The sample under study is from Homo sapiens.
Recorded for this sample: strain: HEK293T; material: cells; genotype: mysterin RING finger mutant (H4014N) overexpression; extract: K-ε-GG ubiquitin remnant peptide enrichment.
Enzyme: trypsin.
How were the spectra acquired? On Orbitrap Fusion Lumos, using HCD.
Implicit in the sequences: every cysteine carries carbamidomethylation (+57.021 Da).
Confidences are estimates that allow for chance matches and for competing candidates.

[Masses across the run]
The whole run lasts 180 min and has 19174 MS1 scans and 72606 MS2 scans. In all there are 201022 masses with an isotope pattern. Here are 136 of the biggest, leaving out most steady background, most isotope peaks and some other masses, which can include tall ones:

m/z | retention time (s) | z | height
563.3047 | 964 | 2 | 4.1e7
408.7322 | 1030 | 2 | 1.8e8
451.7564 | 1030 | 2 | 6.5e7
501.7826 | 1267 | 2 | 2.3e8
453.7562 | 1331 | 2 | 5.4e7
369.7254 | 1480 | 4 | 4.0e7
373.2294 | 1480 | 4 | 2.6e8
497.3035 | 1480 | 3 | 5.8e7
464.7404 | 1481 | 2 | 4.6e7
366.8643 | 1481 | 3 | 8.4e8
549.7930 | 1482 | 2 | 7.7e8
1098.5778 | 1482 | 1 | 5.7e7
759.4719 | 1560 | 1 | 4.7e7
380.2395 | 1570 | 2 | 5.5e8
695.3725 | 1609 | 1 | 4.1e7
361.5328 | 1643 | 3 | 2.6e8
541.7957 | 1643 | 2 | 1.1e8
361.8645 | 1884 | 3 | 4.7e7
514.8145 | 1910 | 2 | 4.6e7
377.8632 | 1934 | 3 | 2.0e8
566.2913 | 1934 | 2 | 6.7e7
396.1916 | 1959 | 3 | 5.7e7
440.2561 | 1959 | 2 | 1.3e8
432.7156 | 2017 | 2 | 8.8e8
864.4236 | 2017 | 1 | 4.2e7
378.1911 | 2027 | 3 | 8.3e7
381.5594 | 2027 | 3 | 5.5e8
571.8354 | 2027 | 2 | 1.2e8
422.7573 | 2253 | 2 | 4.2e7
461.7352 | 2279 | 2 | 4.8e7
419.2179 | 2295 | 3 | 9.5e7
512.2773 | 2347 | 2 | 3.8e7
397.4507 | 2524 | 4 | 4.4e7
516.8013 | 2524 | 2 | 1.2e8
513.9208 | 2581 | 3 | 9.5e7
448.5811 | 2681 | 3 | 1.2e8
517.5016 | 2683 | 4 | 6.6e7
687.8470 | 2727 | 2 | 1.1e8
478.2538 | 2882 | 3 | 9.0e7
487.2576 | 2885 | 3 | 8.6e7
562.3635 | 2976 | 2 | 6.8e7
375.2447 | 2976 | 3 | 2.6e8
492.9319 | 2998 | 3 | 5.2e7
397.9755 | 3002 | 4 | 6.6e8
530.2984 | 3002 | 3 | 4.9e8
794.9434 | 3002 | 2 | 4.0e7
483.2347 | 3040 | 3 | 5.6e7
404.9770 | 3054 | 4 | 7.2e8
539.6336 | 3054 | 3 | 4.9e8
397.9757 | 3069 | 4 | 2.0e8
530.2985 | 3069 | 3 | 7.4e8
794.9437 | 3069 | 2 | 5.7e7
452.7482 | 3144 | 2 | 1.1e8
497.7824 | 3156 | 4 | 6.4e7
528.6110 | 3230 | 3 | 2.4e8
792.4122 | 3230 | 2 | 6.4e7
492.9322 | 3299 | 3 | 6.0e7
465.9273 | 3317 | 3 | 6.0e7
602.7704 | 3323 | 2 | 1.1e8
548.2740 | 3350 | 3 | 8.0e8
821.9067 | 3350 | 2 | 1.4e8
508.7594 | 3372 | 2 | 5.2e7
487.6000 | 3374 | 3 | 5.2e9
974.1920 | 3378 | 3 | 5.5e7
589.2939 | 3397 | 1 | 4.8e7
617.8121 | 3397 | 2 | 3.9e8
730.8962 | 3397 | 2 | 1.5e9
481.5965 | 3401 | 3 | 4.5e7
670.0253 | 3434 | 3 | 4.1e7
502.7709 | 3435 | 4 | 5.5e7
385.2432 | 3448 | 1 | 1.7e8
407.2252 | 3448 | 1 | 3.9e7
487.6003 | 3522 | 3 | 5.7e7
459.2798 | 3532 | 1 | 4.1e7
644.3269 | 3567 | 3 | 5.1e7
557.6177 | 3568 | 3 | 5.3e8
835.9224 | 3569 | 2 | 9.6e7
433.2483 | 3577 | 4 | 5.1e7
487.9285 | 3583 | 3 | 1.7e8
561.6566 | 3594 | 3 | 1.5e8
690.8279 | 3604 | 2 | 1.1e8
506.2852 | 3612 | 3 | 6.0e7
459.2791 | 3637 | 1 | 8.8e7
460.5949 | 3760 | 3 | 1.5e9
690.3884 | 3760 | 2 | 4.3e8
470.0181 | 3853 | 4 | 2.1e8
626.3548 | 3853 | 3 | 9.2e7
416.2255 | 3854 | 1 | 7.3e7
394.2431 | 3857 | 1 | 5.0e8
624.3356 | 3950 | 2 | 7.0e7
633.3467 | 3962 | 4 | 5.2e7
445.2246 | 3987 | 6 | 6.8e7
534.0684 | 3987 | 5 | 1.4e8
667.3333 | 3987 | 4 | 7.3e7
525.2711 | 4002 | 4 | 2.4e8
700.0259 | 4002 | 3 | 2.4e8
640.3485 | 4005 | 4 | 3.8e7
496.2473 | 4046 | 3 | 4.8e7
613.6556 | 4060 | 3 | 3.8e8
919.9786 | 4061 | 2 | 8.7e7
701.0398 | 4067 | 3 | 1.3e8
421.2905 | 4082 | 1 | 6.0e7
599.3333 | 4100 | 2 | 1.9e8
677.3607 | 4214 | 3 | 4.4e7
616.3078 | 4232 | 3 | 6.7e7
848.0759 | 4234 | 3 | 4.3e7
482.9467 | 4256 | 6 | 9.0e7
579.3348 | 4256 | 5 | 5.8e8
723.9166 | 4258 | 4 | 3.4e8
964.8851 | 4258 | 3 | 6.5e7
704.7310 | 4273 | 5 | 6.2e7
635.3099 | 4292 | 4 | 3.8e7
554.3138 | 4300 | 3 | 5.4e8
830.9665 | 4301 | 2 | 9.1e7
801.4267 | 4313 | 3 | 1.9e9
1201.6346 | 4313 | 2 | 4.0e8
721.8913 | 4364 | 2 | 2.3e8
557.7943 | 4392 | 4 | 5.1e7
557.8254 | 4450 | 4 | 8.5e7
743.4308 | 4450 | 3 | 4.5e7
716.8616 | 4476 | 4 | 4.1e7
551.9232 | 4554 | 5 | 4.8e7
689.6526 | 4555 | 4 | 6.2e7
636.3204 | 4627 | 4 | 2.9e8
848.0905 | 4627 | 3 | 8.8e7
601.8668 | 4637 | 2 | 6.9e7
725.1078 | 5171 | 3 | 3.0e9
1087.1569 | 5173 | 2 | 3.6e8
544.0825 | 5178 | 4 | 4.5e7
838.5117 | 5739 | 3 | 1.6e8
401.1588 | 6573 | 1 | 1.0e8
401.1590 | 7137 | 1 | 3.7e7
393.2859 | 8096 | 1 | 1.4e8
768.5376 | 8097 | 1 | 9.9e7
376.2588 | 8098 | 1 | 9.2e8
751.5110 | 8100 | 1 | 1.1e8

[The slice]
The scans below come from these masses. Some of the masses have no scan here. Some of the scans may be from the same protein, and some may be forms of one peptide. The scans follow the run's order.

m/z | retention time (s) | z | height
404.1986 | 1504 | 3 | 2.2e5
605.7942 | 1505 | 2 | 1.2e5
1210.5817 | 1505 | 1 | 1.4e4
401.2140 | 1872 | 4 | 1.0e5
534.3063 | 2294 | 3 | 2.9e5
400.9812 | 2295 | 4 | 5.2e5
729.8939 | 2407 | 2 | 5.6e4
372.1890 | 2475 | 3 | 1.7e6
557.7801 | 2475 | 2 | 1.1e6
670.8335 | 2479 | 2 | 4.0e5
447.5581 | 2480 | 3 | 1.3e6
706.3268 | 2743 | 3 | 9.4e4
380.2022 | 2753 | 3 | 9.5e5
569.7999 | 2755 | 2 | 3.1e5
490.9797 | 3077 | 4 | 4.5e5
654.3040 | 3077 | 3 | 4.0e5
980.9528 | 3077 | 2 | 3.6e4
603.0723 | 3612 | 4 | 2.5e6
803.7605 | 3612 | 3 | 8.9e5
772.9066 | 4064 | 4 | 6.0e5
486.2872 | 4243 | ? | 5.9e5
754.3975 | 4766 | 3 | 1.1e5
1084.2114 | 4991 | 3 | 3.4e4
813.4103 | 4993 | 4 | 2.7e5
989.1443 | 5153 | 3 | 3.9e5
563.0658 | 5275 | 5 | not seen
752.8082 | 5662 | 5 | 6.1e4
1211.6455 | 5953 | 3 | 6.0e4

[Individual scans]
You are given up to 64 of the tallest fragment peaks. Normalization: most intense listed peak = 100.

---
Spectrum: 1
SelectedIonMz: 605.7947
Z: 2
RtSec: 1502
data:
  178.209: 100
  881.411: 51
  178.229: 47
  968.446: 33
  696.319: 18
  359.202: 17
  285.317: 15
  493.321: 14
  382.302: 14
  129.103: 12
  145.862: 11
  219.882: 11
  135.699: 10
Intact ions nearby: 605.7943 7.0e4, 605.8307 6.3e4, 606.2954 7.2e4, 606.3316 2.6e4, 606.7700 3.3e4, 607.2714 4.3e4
Peak labels: y3 +PSR = 359.202; y6 +SYS = 696.319; y8 +GQ = 881.411; y9 +S = 968.446
Potential peptides: {"K[+114.0429]SGQSYSPSR": 0.90}
Source protein: ATPase WRNIP1 (WRNIP1, Q96S55)

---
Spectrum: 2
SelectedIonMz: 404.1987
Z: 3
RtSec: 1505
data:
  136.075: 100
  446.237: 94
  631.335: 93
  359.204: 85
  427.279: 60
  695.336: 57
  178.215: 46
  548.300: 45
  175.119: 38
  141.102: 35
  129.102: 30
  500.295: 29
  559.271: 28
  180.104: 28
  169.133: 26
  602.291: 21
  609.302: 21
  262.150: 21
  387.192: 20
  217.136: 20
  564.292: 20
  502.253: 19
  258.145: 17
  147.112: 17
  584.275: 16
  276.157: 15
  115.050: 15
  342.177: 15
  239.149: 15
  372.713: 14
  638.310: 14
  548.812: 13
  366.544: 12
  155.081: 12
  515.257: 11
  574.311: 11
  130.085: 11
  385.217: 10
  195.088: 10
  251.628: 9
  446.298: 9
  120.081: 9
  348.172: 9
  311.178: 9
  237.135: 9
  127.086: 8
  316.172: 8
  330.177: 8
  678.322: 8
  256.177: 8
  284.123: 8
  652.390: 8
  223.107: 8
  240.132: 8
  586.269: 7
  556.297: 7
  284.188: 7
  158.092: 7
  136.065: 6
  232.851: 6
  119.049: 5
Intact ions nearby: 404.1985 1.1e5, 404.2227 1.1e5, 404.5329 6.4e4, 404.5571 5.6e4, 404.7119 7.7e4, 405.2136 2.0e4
Peak labels: y1 +R = 175.119; y2 +S = 262.150; y3 +P = 359.204; y3 2+ = 180.104; y4 +S = 446.237; y5 +Y = 609.302; b2 +K[+114.0429]S = 330.177; b3 +G = 387.192; b4 +Q = 515.257; b5 +S = 602.291; y1-NH3 = 158.092; y3-NH3 = 342.177; y6-H2O = 678.322; b5-H2O = 584.275; immonium Y = 136.075
Potential peptides: {"K[+114.0429]SGQSYSPSR": 0.99}
Source protein: ATPase WRNIP1 (WRNIP1, Q96S55)

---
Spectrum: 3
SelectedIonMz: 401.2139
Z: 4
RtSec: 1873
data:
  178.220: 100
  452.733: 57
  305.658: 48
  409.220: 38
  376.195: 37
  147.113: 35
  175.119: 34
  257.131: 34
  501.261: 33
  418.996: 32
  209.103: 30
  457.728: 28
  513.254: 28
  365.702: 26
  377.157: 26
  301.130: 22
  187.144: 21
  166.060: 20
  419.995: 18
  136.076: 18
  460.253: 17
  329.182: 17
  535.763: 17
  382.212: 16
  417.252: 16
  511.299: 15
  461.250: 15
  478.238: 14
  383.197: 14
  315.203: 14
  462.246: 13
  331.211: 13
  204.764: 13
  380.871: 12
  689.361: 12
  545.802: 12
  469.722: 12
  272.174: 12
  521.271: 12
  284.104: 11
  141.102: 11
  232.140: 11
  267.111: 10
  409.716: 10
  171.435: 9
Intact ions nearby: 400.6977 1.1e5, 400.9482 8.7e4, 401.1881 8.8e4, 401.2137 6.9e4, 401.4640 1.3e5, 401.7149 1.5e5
Peak labels: y1 +R = 175.119; y2 +G = 232.140; y3 +V = 331.211; y10 2+ = 521.271; y11 3+ +V = 380.871; b2 +HA = 209.103; b5 +VGP = 462.246
Potential peptides: {"HAVGPVVVHCSAGVGR": 0.40}
Source protein: Receptor-type tyrosine-protein phosphatase zeta (PTPRZ1, P23471), if the peptide is right

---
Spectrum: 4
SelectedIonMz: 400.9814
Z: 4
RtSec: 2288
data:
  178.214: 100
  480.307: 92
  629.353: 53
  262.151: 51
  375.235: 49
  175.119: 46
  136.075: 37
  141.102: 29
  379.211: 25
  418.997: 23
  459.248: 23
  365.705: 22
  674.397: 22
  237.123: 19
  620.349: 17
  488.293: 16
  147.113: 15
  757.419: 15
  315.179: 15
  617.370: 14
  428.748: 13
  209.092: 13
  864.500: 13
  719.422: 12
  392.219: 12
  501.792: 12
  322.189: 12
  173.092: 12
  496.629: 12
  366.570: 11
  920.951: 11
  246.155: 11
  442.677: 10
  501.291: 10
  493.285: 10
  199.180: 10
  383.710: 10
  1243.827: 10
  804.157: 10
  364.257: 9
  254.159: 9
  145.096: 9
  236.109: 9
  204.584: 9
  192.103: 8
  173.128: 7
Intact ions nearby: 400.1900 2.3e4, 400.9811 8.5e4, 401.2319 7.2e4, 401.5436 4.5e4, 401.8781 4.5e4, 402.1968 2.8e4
Peak labels: y1 +R = 175.119; y2 +S = 262.151; y3 +L = 375.235; y4 +K[+114.0429] = 617.370; b7 = 757.419; b7 2+ = 379.211; b8 2+ +V = 428.748; PRPPAT internal = 620.349
Potential peptides: {"HPRPPATVQK[+114.0429]LSR": 0.99}
Source protein: Fibroblast growth factor receptor 4 (FGFR4, P22455)

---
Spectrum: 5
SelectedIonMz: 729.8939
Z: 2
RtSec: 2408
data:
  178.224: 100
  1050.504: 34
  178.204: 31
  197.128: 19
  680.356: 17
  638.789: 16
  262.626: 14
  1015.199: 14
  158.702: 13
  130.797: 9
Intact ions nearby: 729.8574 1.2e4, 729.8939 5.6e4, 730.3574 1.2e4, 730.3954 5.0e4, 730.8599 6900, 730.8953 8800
Peak labels: y8 = 1050.504; y11 2+ +PVI = 680.356; b2 +VP = 197.128
Potential peptides: {"VPVITSSK[+114.0429]EEQK": 0.80, "VPVITSSKEEQK[+114.0429]": 0.10}
Source protein: BTB/POZ domain-containing adapter for CUL3-mediated RhoA degradation protein 3 (KCTD10, Q9H3F6)

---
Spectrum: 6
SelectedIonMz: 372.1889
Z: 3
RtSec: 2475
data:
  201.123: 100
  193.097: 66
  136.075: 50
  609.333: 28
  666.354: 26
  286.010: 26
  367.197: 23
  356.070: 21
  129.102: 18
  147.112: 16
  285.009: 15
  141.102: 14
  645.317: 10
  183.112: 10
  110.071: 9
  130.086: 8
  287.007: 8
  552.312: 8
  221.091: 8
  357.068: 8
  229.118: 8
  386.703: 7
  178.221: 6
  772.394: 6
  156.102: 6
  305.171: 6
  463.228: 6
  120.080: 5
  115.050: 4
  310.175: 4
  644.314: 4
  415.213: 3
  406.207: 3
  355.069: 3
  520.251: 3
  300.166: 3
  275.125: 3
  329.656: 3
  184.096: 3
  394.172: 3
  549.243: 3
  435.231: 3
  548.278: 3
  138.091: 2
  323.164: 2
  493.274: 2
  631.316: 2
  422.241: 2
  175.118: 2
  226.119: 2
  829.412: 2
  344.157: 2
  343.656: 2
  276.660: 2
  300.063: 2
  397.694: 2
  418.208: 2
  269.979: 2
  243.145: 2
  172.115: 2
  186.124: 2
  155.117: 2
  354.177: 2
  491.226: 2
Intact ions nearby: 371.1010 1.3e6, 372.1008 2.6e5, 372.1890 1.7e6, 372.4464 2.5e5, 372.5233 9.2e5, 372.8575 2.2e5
Peak labels: y1 +K = 147.112; y2 +Y = 310.175; y3 +G = 367.197; y4 +K[+114.0429] = 609.333; y4 2+ = 305.171; y5 +G = 666.354; y6 +Y = 829.412; y6 2+ = 415.213; b2 +DL = 229.118; y1-H2O = 129.102; y1-NH3 = 130.086; a2 = 201.123; GY-CO internal = 193.097; GY internal = 221.091; GK[+114.0429] internal = 300.166; YGK[+114.0429] internal = 463.228; GYGK[+114.0429] internal = 520.251; immonium Y = 136.075
Potential peptides: {"DLGYGK[+114.0429]GYK": 0.99}
Source protein: ATPase WRNIP1 (WRNIP1, Q96S55)

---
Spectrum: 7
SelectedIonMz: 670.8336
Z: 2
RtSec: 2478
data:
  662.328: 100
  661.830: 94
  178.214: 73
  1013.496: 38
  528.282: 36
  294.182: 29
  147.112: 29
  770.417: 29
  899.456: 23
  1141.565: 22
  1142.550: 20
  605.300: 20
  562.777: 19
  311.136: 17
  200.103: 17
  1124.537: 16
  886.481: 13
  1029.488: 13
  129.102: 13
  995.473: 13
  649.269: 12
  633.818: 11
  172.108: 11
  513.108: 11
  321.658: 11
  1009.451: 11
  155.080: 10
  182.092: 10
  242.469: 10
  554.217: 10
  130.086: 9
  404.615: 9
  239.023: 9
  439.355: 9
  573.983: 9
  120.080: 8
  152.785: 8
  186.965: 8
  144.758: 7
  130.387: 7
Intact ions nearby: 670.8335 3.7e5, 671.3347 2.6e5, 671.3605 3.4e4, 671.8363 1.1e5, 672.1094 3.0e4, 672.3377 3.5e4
Peak labels: y1 +K = 147.112; y2 +F = 294.182; y4 +SF = 528.282; y5 +K[+114.0429] = 770.417; y6 +E = 899.456; y7 +N = 1013.496; y8 +Q = 1141.565; b2 +QA = 200.103; y1-H2O = 129.102; y1-NH3 = 130.086; y8-NH3 = 1124.537; y8-NH3 2+ = 562.777; b2-H2O = 182.092; b3-NH3 = 311.136; b5-NH3 = 554.217; b8-H2O = 1029.488; a2 = 172.108; precursor-H2O 2+ = 661.830; precursor-NH3 2+ = 662.328; immonium F = 120.080
Potential peptides: {"QAQNEK[+114.0429]SFFK": 0.99}
Source protein: ATPase WRNIP1 (WRNIP1, Q96S55)

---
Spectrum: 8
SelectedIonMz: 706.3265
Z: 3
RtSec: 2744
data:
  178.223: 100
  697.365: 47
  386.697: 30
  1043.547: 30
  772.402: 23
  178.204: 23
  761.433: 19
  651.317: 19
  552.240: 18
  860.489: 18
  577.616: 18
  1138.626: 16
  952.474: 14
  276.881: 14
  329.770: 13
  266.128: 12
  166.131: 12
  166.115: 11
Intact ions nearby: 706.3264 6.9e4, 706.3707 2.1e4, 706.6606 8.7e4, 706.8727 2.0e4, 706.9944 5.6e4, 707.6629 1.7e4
Peak labels: y5 = 772.402; y5 2+ = 386.697; y8 +SAL = 1043.547; y9-H2O = 1138.626
Potential peptides: {"AGEEHYNCISALHK[+114.0429]SMR": 0.60}
Source protein: ATPase WRNIP1 (WRNIP1, Q96S55), if the peptide is right

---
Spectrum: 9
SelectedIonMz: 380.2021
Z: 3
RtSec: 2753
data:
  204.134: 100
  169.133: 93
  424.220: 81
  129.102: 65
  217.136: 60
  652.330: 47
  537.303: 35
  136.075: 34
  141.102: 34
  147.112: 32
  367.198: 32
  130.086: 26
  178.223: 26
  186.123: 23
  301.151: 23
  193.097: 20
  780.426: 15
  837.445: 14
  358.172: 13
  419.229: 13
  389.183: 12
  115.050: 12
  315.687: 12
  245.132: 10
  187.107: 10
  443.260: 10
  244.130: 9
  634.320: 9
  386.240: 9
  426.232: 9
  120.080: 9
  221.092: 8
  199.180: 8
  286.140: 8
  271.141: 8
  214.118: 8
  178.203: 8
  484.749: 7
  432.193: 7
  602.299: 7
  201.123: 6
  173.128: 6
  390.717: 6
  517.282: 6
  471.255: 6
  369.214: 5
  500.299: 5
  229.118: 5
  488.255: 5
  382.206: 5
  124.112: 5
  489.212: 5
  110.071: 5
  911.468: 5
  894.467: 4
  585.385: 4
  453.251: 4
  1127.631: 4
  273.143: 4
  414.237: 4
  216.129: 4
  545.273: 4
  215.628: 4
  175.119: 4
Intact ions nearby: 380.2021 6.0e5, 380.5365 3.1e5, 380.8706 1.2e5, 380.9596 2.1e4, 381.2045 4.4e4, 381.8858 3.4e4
Peak labels: y1 +K = 147.112; y2 +G = 204.134; y3 +Y = 367.198; y4 +G = 424.220; y5 +L = 537.303; y6 +D = 652.330; y7 +K[+114.0429] = 894.467; b2 +LM = 245.132; b4 +K[+114.0429]D = 602.299; y1-H2O = 129.102; y1-NH3 = 130.086; y2-H2O = 186.123; y2-NH3 = 187.107; y6-H2O = 634.320; a2 = 217.136; GY-CO internal = 193.097; DL-CO internal = 201.123; GY internal = 221.092; DL internal = 229.118; DLG internal = 286.140; K[+114.0429]D internal = 358.172; K[+114.0429]DL internal = 471.255; MK[+114.0429]D internal = 489.212; immonium Y = 136.075
Potential peptides: {"LMK[+114.0429]DLGYGK": 0.99}
Source protein: ATPase WRNIP1 (WRNIP1, Q96S55)

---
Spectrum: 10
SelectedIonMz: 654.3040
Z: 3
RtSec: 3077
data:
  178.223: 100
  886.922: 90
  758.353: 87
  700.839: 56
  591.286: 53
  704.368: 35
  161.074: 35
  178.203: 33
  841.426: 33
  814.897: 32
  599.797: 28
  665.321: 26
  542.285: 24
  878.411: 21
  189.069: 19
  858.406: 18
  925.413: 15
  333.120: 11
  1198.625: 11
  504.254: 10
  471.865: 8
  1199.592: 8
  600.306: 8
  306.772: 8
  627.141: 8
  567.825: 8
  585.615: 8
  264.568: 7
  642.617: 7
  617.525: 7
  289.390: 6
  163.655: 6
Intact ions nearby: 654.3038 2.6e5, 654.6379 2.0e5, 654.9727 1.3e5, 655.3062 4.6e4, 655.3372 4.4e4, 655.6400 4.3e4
Peak labels: y4 = 504.254; y5 +S = 591.286; y6 +L = 704.368; y7 +H = 841.426; y8 2+ +K[+114.0429] = 542.285; y9 2+ +D = 599.797; y10 2+ +M = 665.321; y11 2+ +A = 700.839; y12 2+ +D = 758.353; y13 2+ +L = 814.897; y14 2+ +S = 858.406; y15 2+ +G = 886.922; b2 +GM = 189.069; b4 +GS = 333.120; y15-NH3 2+ = 878.411; a2 = 161.074
Potential peptides: {"GMGSLDAMDK[+114.0429]HLSSQNR": 0.99}
Source protein: Inosine-5'-monophosphate dehydrogenase 2 (IMPDH2, P12268)

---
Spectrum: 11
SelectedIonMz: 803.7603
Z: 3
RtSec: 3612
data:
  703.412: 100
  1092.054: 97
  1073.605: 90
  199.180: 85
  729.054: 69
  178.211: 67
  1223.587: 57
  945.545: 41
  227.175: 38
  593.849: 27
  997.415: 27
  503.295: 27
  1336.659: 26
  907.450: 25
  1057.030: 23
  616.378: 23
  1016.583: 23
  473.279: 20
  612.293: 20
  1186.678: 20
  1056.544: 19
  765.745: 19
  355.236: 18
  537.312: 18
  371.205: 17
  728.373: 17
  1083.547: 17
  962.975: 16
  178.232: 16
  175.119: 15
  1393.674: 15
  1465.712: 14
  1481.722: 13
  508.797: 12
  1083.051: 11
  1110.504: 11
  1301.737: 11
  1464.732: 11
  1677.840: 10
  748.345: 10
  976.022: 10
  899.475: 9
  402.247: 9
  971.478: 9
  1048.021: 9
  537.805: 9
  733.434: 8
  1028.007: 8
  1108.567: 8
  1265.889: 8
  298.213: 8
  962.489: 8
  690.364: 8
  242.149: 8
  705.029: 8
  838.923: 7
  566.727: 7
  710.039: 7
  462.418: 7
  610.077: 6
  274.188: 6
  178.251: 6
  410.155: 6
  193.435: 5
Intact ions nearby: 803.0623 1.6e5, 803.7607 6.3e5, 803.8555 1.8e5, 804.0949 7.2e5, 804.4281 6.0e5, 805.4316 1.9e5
Peak labels: y1 +R = 175.119; y2 +V = 274.188; y3 +Q = 402.247; y4 +T = 503.295; y5 +L = 616.378; y6 +S = 703.412; y7 +K[+114.0429] = 945.545; y7 2+ = 473.279; y8 +A = 1016.583; y8 2+ = 508.797; y9 +G = 1073.605; y9 2+ = 537.312; y10 +I = 1186.678; y10 2+ = 593.849; y11 +D = 1301.737; y14 2+ +SCQ = 838.923; y15 2+ +H = 907.450; y16 2+ +Q = 971.478; y17 2+ +I = 1028.007; y18 2+ +G = 1056.544; y19 2+ +A = 1092.054; y19 3+ = 728.373; b2 +LI = 227.175; b3 +A = 298.213; b4 +G = 355.236; b7 +IQH = 733.434; b10 +SCQ = 1108.567; b11 +D = 1223.587; b11 2+ = 612.293; b12 +I = 1336.659; b13 +G = 1393.674; b14 +A = 1464.732; y16-NH3 2+ = 962.975; y18-NH3 2+ = 1048.021; y19-H2O 2+ = 1083.051; y19-NH3 2+ = 1083.547; b9-H2O = 962.489; a2 = 199.180; IQ internal = 242.149; GAK[+114.0429] internal = 371.205
Potential peptides: {"LIAGIQHSCQDIGAK[+114.0429]SLTQVR": 0.99}
Source protein: Inosine-5'-monophosphate dehydrogenase 2 (IMPDH2, P12268)

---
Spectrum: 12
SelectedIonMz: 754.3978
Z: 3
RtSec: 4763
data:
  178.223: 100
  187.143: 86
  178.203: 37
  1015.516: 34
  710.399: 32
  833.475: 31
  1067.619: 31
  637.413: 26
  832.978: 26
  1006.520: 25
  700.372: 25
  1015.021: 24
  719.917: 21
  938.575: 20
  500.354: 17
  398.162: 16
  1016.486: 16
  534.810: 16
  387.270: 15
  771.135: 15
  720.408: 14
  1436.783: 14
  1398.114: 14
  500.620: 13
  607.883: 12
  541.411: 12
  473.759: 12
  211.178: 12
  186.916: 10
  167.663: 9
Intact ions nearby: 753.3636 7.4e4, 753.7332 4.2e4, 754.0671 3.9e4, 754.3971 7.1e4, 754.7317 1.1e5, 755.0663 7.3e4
Peak labels: -
Potential peptides: unknown

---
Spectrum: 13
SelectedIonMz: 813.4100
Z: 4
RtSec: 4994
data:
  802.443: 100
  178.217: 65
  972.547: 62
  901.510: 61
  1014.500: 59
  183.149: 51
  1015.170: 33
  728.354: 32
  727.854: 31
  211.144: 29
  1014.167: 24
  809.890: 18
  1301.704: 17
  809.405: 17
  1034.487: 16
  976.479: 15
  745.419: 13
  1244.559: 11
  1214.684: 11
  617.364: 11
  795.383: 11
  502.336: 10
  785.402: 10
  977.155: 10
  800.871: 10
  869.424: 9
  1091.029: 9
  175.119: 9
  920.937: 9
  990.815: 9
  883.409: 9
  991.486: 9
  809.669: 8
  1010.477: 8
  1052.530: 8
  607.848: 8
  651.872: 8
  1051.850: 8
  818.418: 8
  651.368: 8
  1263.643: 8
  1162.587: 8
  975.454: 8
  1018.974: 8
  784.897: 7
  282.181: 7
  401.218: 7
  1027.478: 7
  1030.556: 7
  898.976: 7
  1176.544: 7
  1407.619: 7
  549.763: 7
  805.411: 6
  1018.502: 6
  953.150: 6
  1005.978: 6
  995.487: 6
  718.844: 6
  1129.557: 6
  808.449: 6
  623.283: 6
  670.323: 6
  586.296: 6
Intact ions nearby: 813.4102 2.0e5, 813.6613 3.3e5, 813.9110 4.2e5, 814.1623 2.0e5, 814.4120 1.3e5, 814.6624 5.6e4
Peak labels: y1 +R = 175.119; y4 +TLL = 502.336; y5 +D = 617.364; y6 +Q = 745.419; y7 +G = 802.443; y8 +V = 901.510; y9 +A = 972.547; y10 +K[+114.0429] = 1214.684; y10 2+ = 607.848; y11 +S = 1301.704; y11 2+ = 651.368; y15 2+ = 898.976; y26 3+ = 1014.167; y27 3+ +L = 1051.850; b2 +PL = 211.144; b3 +A = 282.181; b7 = 785.402; b10 2+ +PDT = 549.763; b13 2+ +LQD = 727.854; b17 2+ = 975.454; b18 2+ +S = 1018.974; b13-H2O 2+ = 718.844; b14-NH3 2+ = 800.871; b18-NH3 2+ = 1010.477; a2 = 183.149; SK[+114.0429]A internal = 401.218; y11 2+ 13C = 651.872; b13 2+ 13C = 728.354; y26 3+ 13C = 1014.500
Potential peptides: {"PLADTMRPDTLQDYFGQSK[+114.0429]AVGQDTLLR": 0.99}
Source protein: ATPase WRNIP1 (WRNIP1, Q96S55)

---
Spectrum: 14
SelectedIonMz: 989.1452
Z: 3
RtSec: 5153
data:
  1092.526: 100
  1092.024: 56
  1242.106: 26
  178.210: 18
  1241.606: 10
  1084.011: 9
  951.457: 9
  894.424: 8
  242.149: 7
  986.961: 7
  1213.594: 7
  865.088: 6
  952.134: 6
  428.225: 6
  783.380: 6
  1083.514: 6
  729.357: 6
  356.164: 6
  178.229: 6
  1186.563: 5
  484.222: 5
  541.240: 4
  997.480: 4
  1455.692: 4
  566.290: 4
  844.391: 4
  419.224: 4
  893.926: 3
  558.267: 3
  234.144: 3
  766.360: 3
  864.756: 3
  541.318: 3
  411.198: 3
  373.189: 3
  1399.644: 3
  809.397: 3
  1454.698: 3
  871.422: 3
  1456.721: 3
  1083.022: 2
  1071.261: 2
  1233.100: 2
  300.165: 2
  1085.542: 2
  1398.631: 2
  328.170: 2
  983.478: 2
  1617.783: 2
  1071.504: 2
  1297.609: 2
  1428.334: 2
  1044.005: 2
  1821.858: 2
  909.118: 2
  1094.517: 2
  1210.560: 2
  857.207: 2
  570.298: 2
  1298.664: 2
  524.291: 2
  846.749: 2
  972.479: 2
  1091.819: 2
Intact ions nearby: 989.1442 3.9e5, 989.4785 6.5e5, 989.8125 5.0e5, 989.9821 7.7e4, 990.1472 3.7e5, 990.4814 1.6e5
Peak labels: y2 +SK = 234.144; y4 +GQ = 419.224; y5 +F = 566.290; y6 +Y = 729.357; y7 +D = 844.391; y9 +LQ = 1085.542; y10 +T = 1186.563; y12 +PD = 1398.631; y15 2+ +TMR = 893.926; y16 2+ +D = 951.457; y17 2+ +A = 986.961; y19 2+ +PL = 1092.024; y21 2+ +GK[+114.0429] = 1241.606; y24 3+ +MLQ = 952.134; b3 +[-17.0265]-QML = 356.164; b4 +Q = 484.222; b5 +G = 541.240; b6 +K[+114.0429] = 783.380; b17 2+ = 997.480; y19-H2O 2+ = 1083.022; y19-NH3 2+ = 1083.514; y21-NH3 2+ = 1233.100; b6-NH3 = 766.360; a3 = 328.170; precursor-NH3 3+ = 983.478; MLQ internal = 373.189; QGK[+114.0429] internal = 428.225; y19-NH3 2+ 13C = 1084.011; y19 2+ 13C = 1092.526; y21 2+ 13C = 1242.106; y12 13C = 1399.644
Potential peptides: {"[-17.0265]-QMLQGK[+114.0429]PLADTMRPDTLQDYFGQSK": 0.99}
Source protein: ATPase WRNIP1 (WRNIP1, Q96S55)

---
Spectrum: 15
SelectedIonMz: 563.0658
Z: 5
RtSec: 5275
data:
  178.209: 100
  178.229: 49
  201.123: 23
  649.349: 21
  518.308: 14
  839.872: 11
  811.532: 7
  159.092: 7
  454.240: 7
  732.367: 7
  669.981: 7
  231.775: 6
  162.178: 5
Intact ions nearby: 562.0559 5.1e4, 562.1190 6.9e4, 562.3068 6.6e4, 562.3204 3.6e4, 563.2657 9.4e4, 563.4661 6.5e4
Peak labels: y3 +TK[+114.0429]R = 518.308; y4 +M = 649.349; b13 2+ = 839.872; a2 = 201.123
Potential peptides: {"DIDFLKEEEHDCFLEEIMTK[+114.0429]R": 0.60}
Source protein: Inosine-5'-monophosphate dehydrogenase 2 (IMPDH2, P12268), if the peptide is right

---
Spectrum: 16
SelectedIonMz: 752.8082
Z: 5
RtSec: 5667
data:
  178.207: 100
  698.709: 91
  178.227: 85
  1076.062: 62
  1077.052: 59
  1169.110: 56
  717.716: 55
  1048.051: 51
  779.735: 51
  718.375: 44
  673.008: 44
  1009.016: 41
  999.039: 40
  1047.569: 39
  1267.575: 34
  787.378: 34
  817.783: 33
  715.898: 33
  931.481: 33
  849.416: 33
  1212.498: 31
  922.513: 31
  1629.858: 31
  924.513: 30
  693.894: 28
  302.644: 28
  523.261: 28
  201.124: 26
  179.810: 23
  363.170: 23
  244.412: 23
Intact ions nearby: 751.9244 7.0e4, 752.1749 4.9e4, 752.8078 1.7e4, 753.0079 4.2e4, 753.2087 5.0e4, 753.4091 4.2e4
Peak labels: y18 2+ = 999.039; y19 2+ +P = 1047.569; y19 3+ = 698.709; y20 2+ +G = 1076.062; y20 3+ = 717.716; y21 2+ +W = 1169.110; y21 3+ = 779.735; b2 +SL = 201.124; b7 = 787.378
Potential peptides: {"SLLETNEIPSLILWGPPGCGKTTLAHIIASNSK[+114.0429]K": 0.30, "SLLETNEIPSLILWGPPGCGK[+114.0429]TTLAHIIASNSKK": 0.20, "SLLETNEIPSLILWGPPGCGKTTLAHIIASNSKK[+114.0429]": 0.10}
Source protein: ATPase WRNIP1 (WRNIP1, Q96S55), if the peptide is right

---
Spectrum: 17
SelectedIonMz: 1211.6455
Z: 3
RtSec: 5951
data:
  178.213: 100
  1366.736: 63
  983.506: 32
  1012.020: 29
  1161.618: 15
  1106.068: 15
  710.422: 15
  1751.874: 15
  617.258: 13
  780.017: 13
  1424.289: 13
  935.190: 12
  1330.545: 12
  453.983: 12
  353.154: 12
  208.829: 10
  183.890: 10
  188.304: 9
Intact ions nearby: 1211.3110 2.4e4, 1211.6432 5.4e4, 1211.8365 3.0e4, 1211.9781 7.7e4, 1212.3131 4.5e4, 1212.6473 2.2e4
Peak labels: y18 2+ = 983.506; y19 2+ +G = 1012.020; y21 2+ +LW = 1161.618; y25 2+ = 1366.736; PSLILW internal = 710.422
Potential peptides: {"SLLETNEIPSLILWGPPGCGKTTLAHIIASNSK[+114.0429] via the M+1 peak": 0.40, "SLLETNEIPSLILWGPPGCGK[+114.0429]TTLAHIIASNSK via the M+1 peak": 0.20}
Source protein: ATPase WRNIP1 (WRNIP1, Q96S55), if the peptide is right

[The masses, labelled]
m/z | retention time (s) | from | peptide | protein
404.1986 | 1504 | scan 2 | K[+114.0429]SGQSYSPSR | WRNIP1
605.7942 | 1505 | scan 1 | K[+114.0429]SGQSYSPSR | WRNIP1
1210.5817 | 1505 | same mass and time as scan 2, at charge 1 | K[+114.0429]SGQSYSPSR | WRNIP1
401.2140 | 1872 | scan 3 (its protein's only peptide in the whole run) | HAVGPVVVHCSAGVGR (only a guess) | PTPRZ1, if the peptide is right (rests on one peptide)
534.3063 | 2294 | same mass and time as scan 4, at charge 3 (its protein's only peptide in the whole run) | HPRPPATVQK[+114.0429]LSR | FGFR4 (rests on one peptide)
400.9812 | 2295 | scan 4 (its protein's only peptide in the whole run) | HPRPPATVQK[+114.0429]LSR | FGFR4 (rests on one peptide)
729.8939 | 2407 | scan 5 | VPVITSSK[+114.0429]EEQK (site uncertain) | KCTD10
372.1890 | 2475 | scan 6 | DLGYGK[+114.0429]GYK | WRNIP1
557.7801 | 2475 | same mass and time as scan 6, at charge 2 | DLGYGK[+114.0429]GYK | WRNIP1
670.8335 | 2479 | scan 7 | QAQNEK[+114.0429]SFFK | WRNIP1
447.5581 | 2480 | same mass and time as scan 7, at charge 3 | QAQNEK[+114.0429]SFFK | WRNIP1
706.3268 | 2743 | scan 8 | AGEEHYNCISALHK[+114.0429]SMR (uncertain) | WRNIP1, if the peptide is right
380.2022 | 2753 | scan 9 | LMK[+114.0429]DLGYGK | WRNIP1
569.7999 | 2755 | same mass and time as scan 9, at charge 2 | LMK[+114.0429]DLGYGK | WRNIP1
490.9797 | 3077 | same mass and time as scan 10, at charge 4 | GMGSLDAMDK[+114.0429]HLSSQNR | IMPDH2
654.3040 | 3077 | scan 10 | GMGSLDAMDK[+114.0429]HLSSQNR | IMPDH2
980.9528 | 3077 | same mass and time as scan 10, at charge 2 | GMGSLDAMDK[+114.0429]HLSSQNR | IMPDH2
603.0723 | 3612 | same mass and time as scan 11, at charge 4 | LIAGIQHSCQDIGAK[+114.0429]SLTQVR | IMPDH2
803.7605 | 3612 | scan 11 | LIAGIQHSCQDIGAK[+114.0429]SLTQVR | IMPDH2
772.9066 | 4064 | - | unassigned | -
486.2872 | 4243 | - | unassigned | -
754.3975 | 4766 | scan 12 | unassigned | -
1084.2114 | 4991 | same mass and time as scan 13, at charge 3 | PLADTMRPDTLQDYFGQSK[+114.0429]AVGQDTLLR | WRNIP1
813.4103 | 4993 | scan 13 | PLADTMRPDTLQDYFGQSK[+114.0429]AVGQDTLLR | WRNIP1
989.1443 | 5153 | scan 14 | [-17.0265]-QMLQGK[+114.0429]PLADTMRPDTLQDYFGQSK | WRNIP1
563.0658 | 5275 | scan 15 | DIDFLKEEEHDCFLEEIMTK[+114.0429]R (uncertain) | IMPDH2, if the peptide is right
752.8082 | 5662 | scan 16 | SLLETNEIPSLILWGPPGCGKTTLAHIIASNSK[+114.0429]K (only a guess) | WRNIP1, if the peptide is right
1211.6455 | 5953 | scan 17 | SLLETNEIPSLILWGPPGCGKTTLAHIIASNSK[+114.0429] via the M+1 peak (only a guess) | WRNIP1, if the peptide is right

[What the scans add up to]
- Scans 1, 2, 6, 7, 9, 13 and 14: 6 peptides of ATPase WRNIP1 (WRNIP1, Q96S55). These scans cover residues 220-253, 311-320, 464-473 and 625-636 of its 665 residues. Scans 8, 16 and 17 may belong here too.
- Scans 10 and 11: 2 peptides of Inosine-5'-monophosphate dehydrogenase 2 (IMPDH2, P12268). These scans cover residues 413-429 and 460-480 of its 514 residues. Scan 15 may belong here too.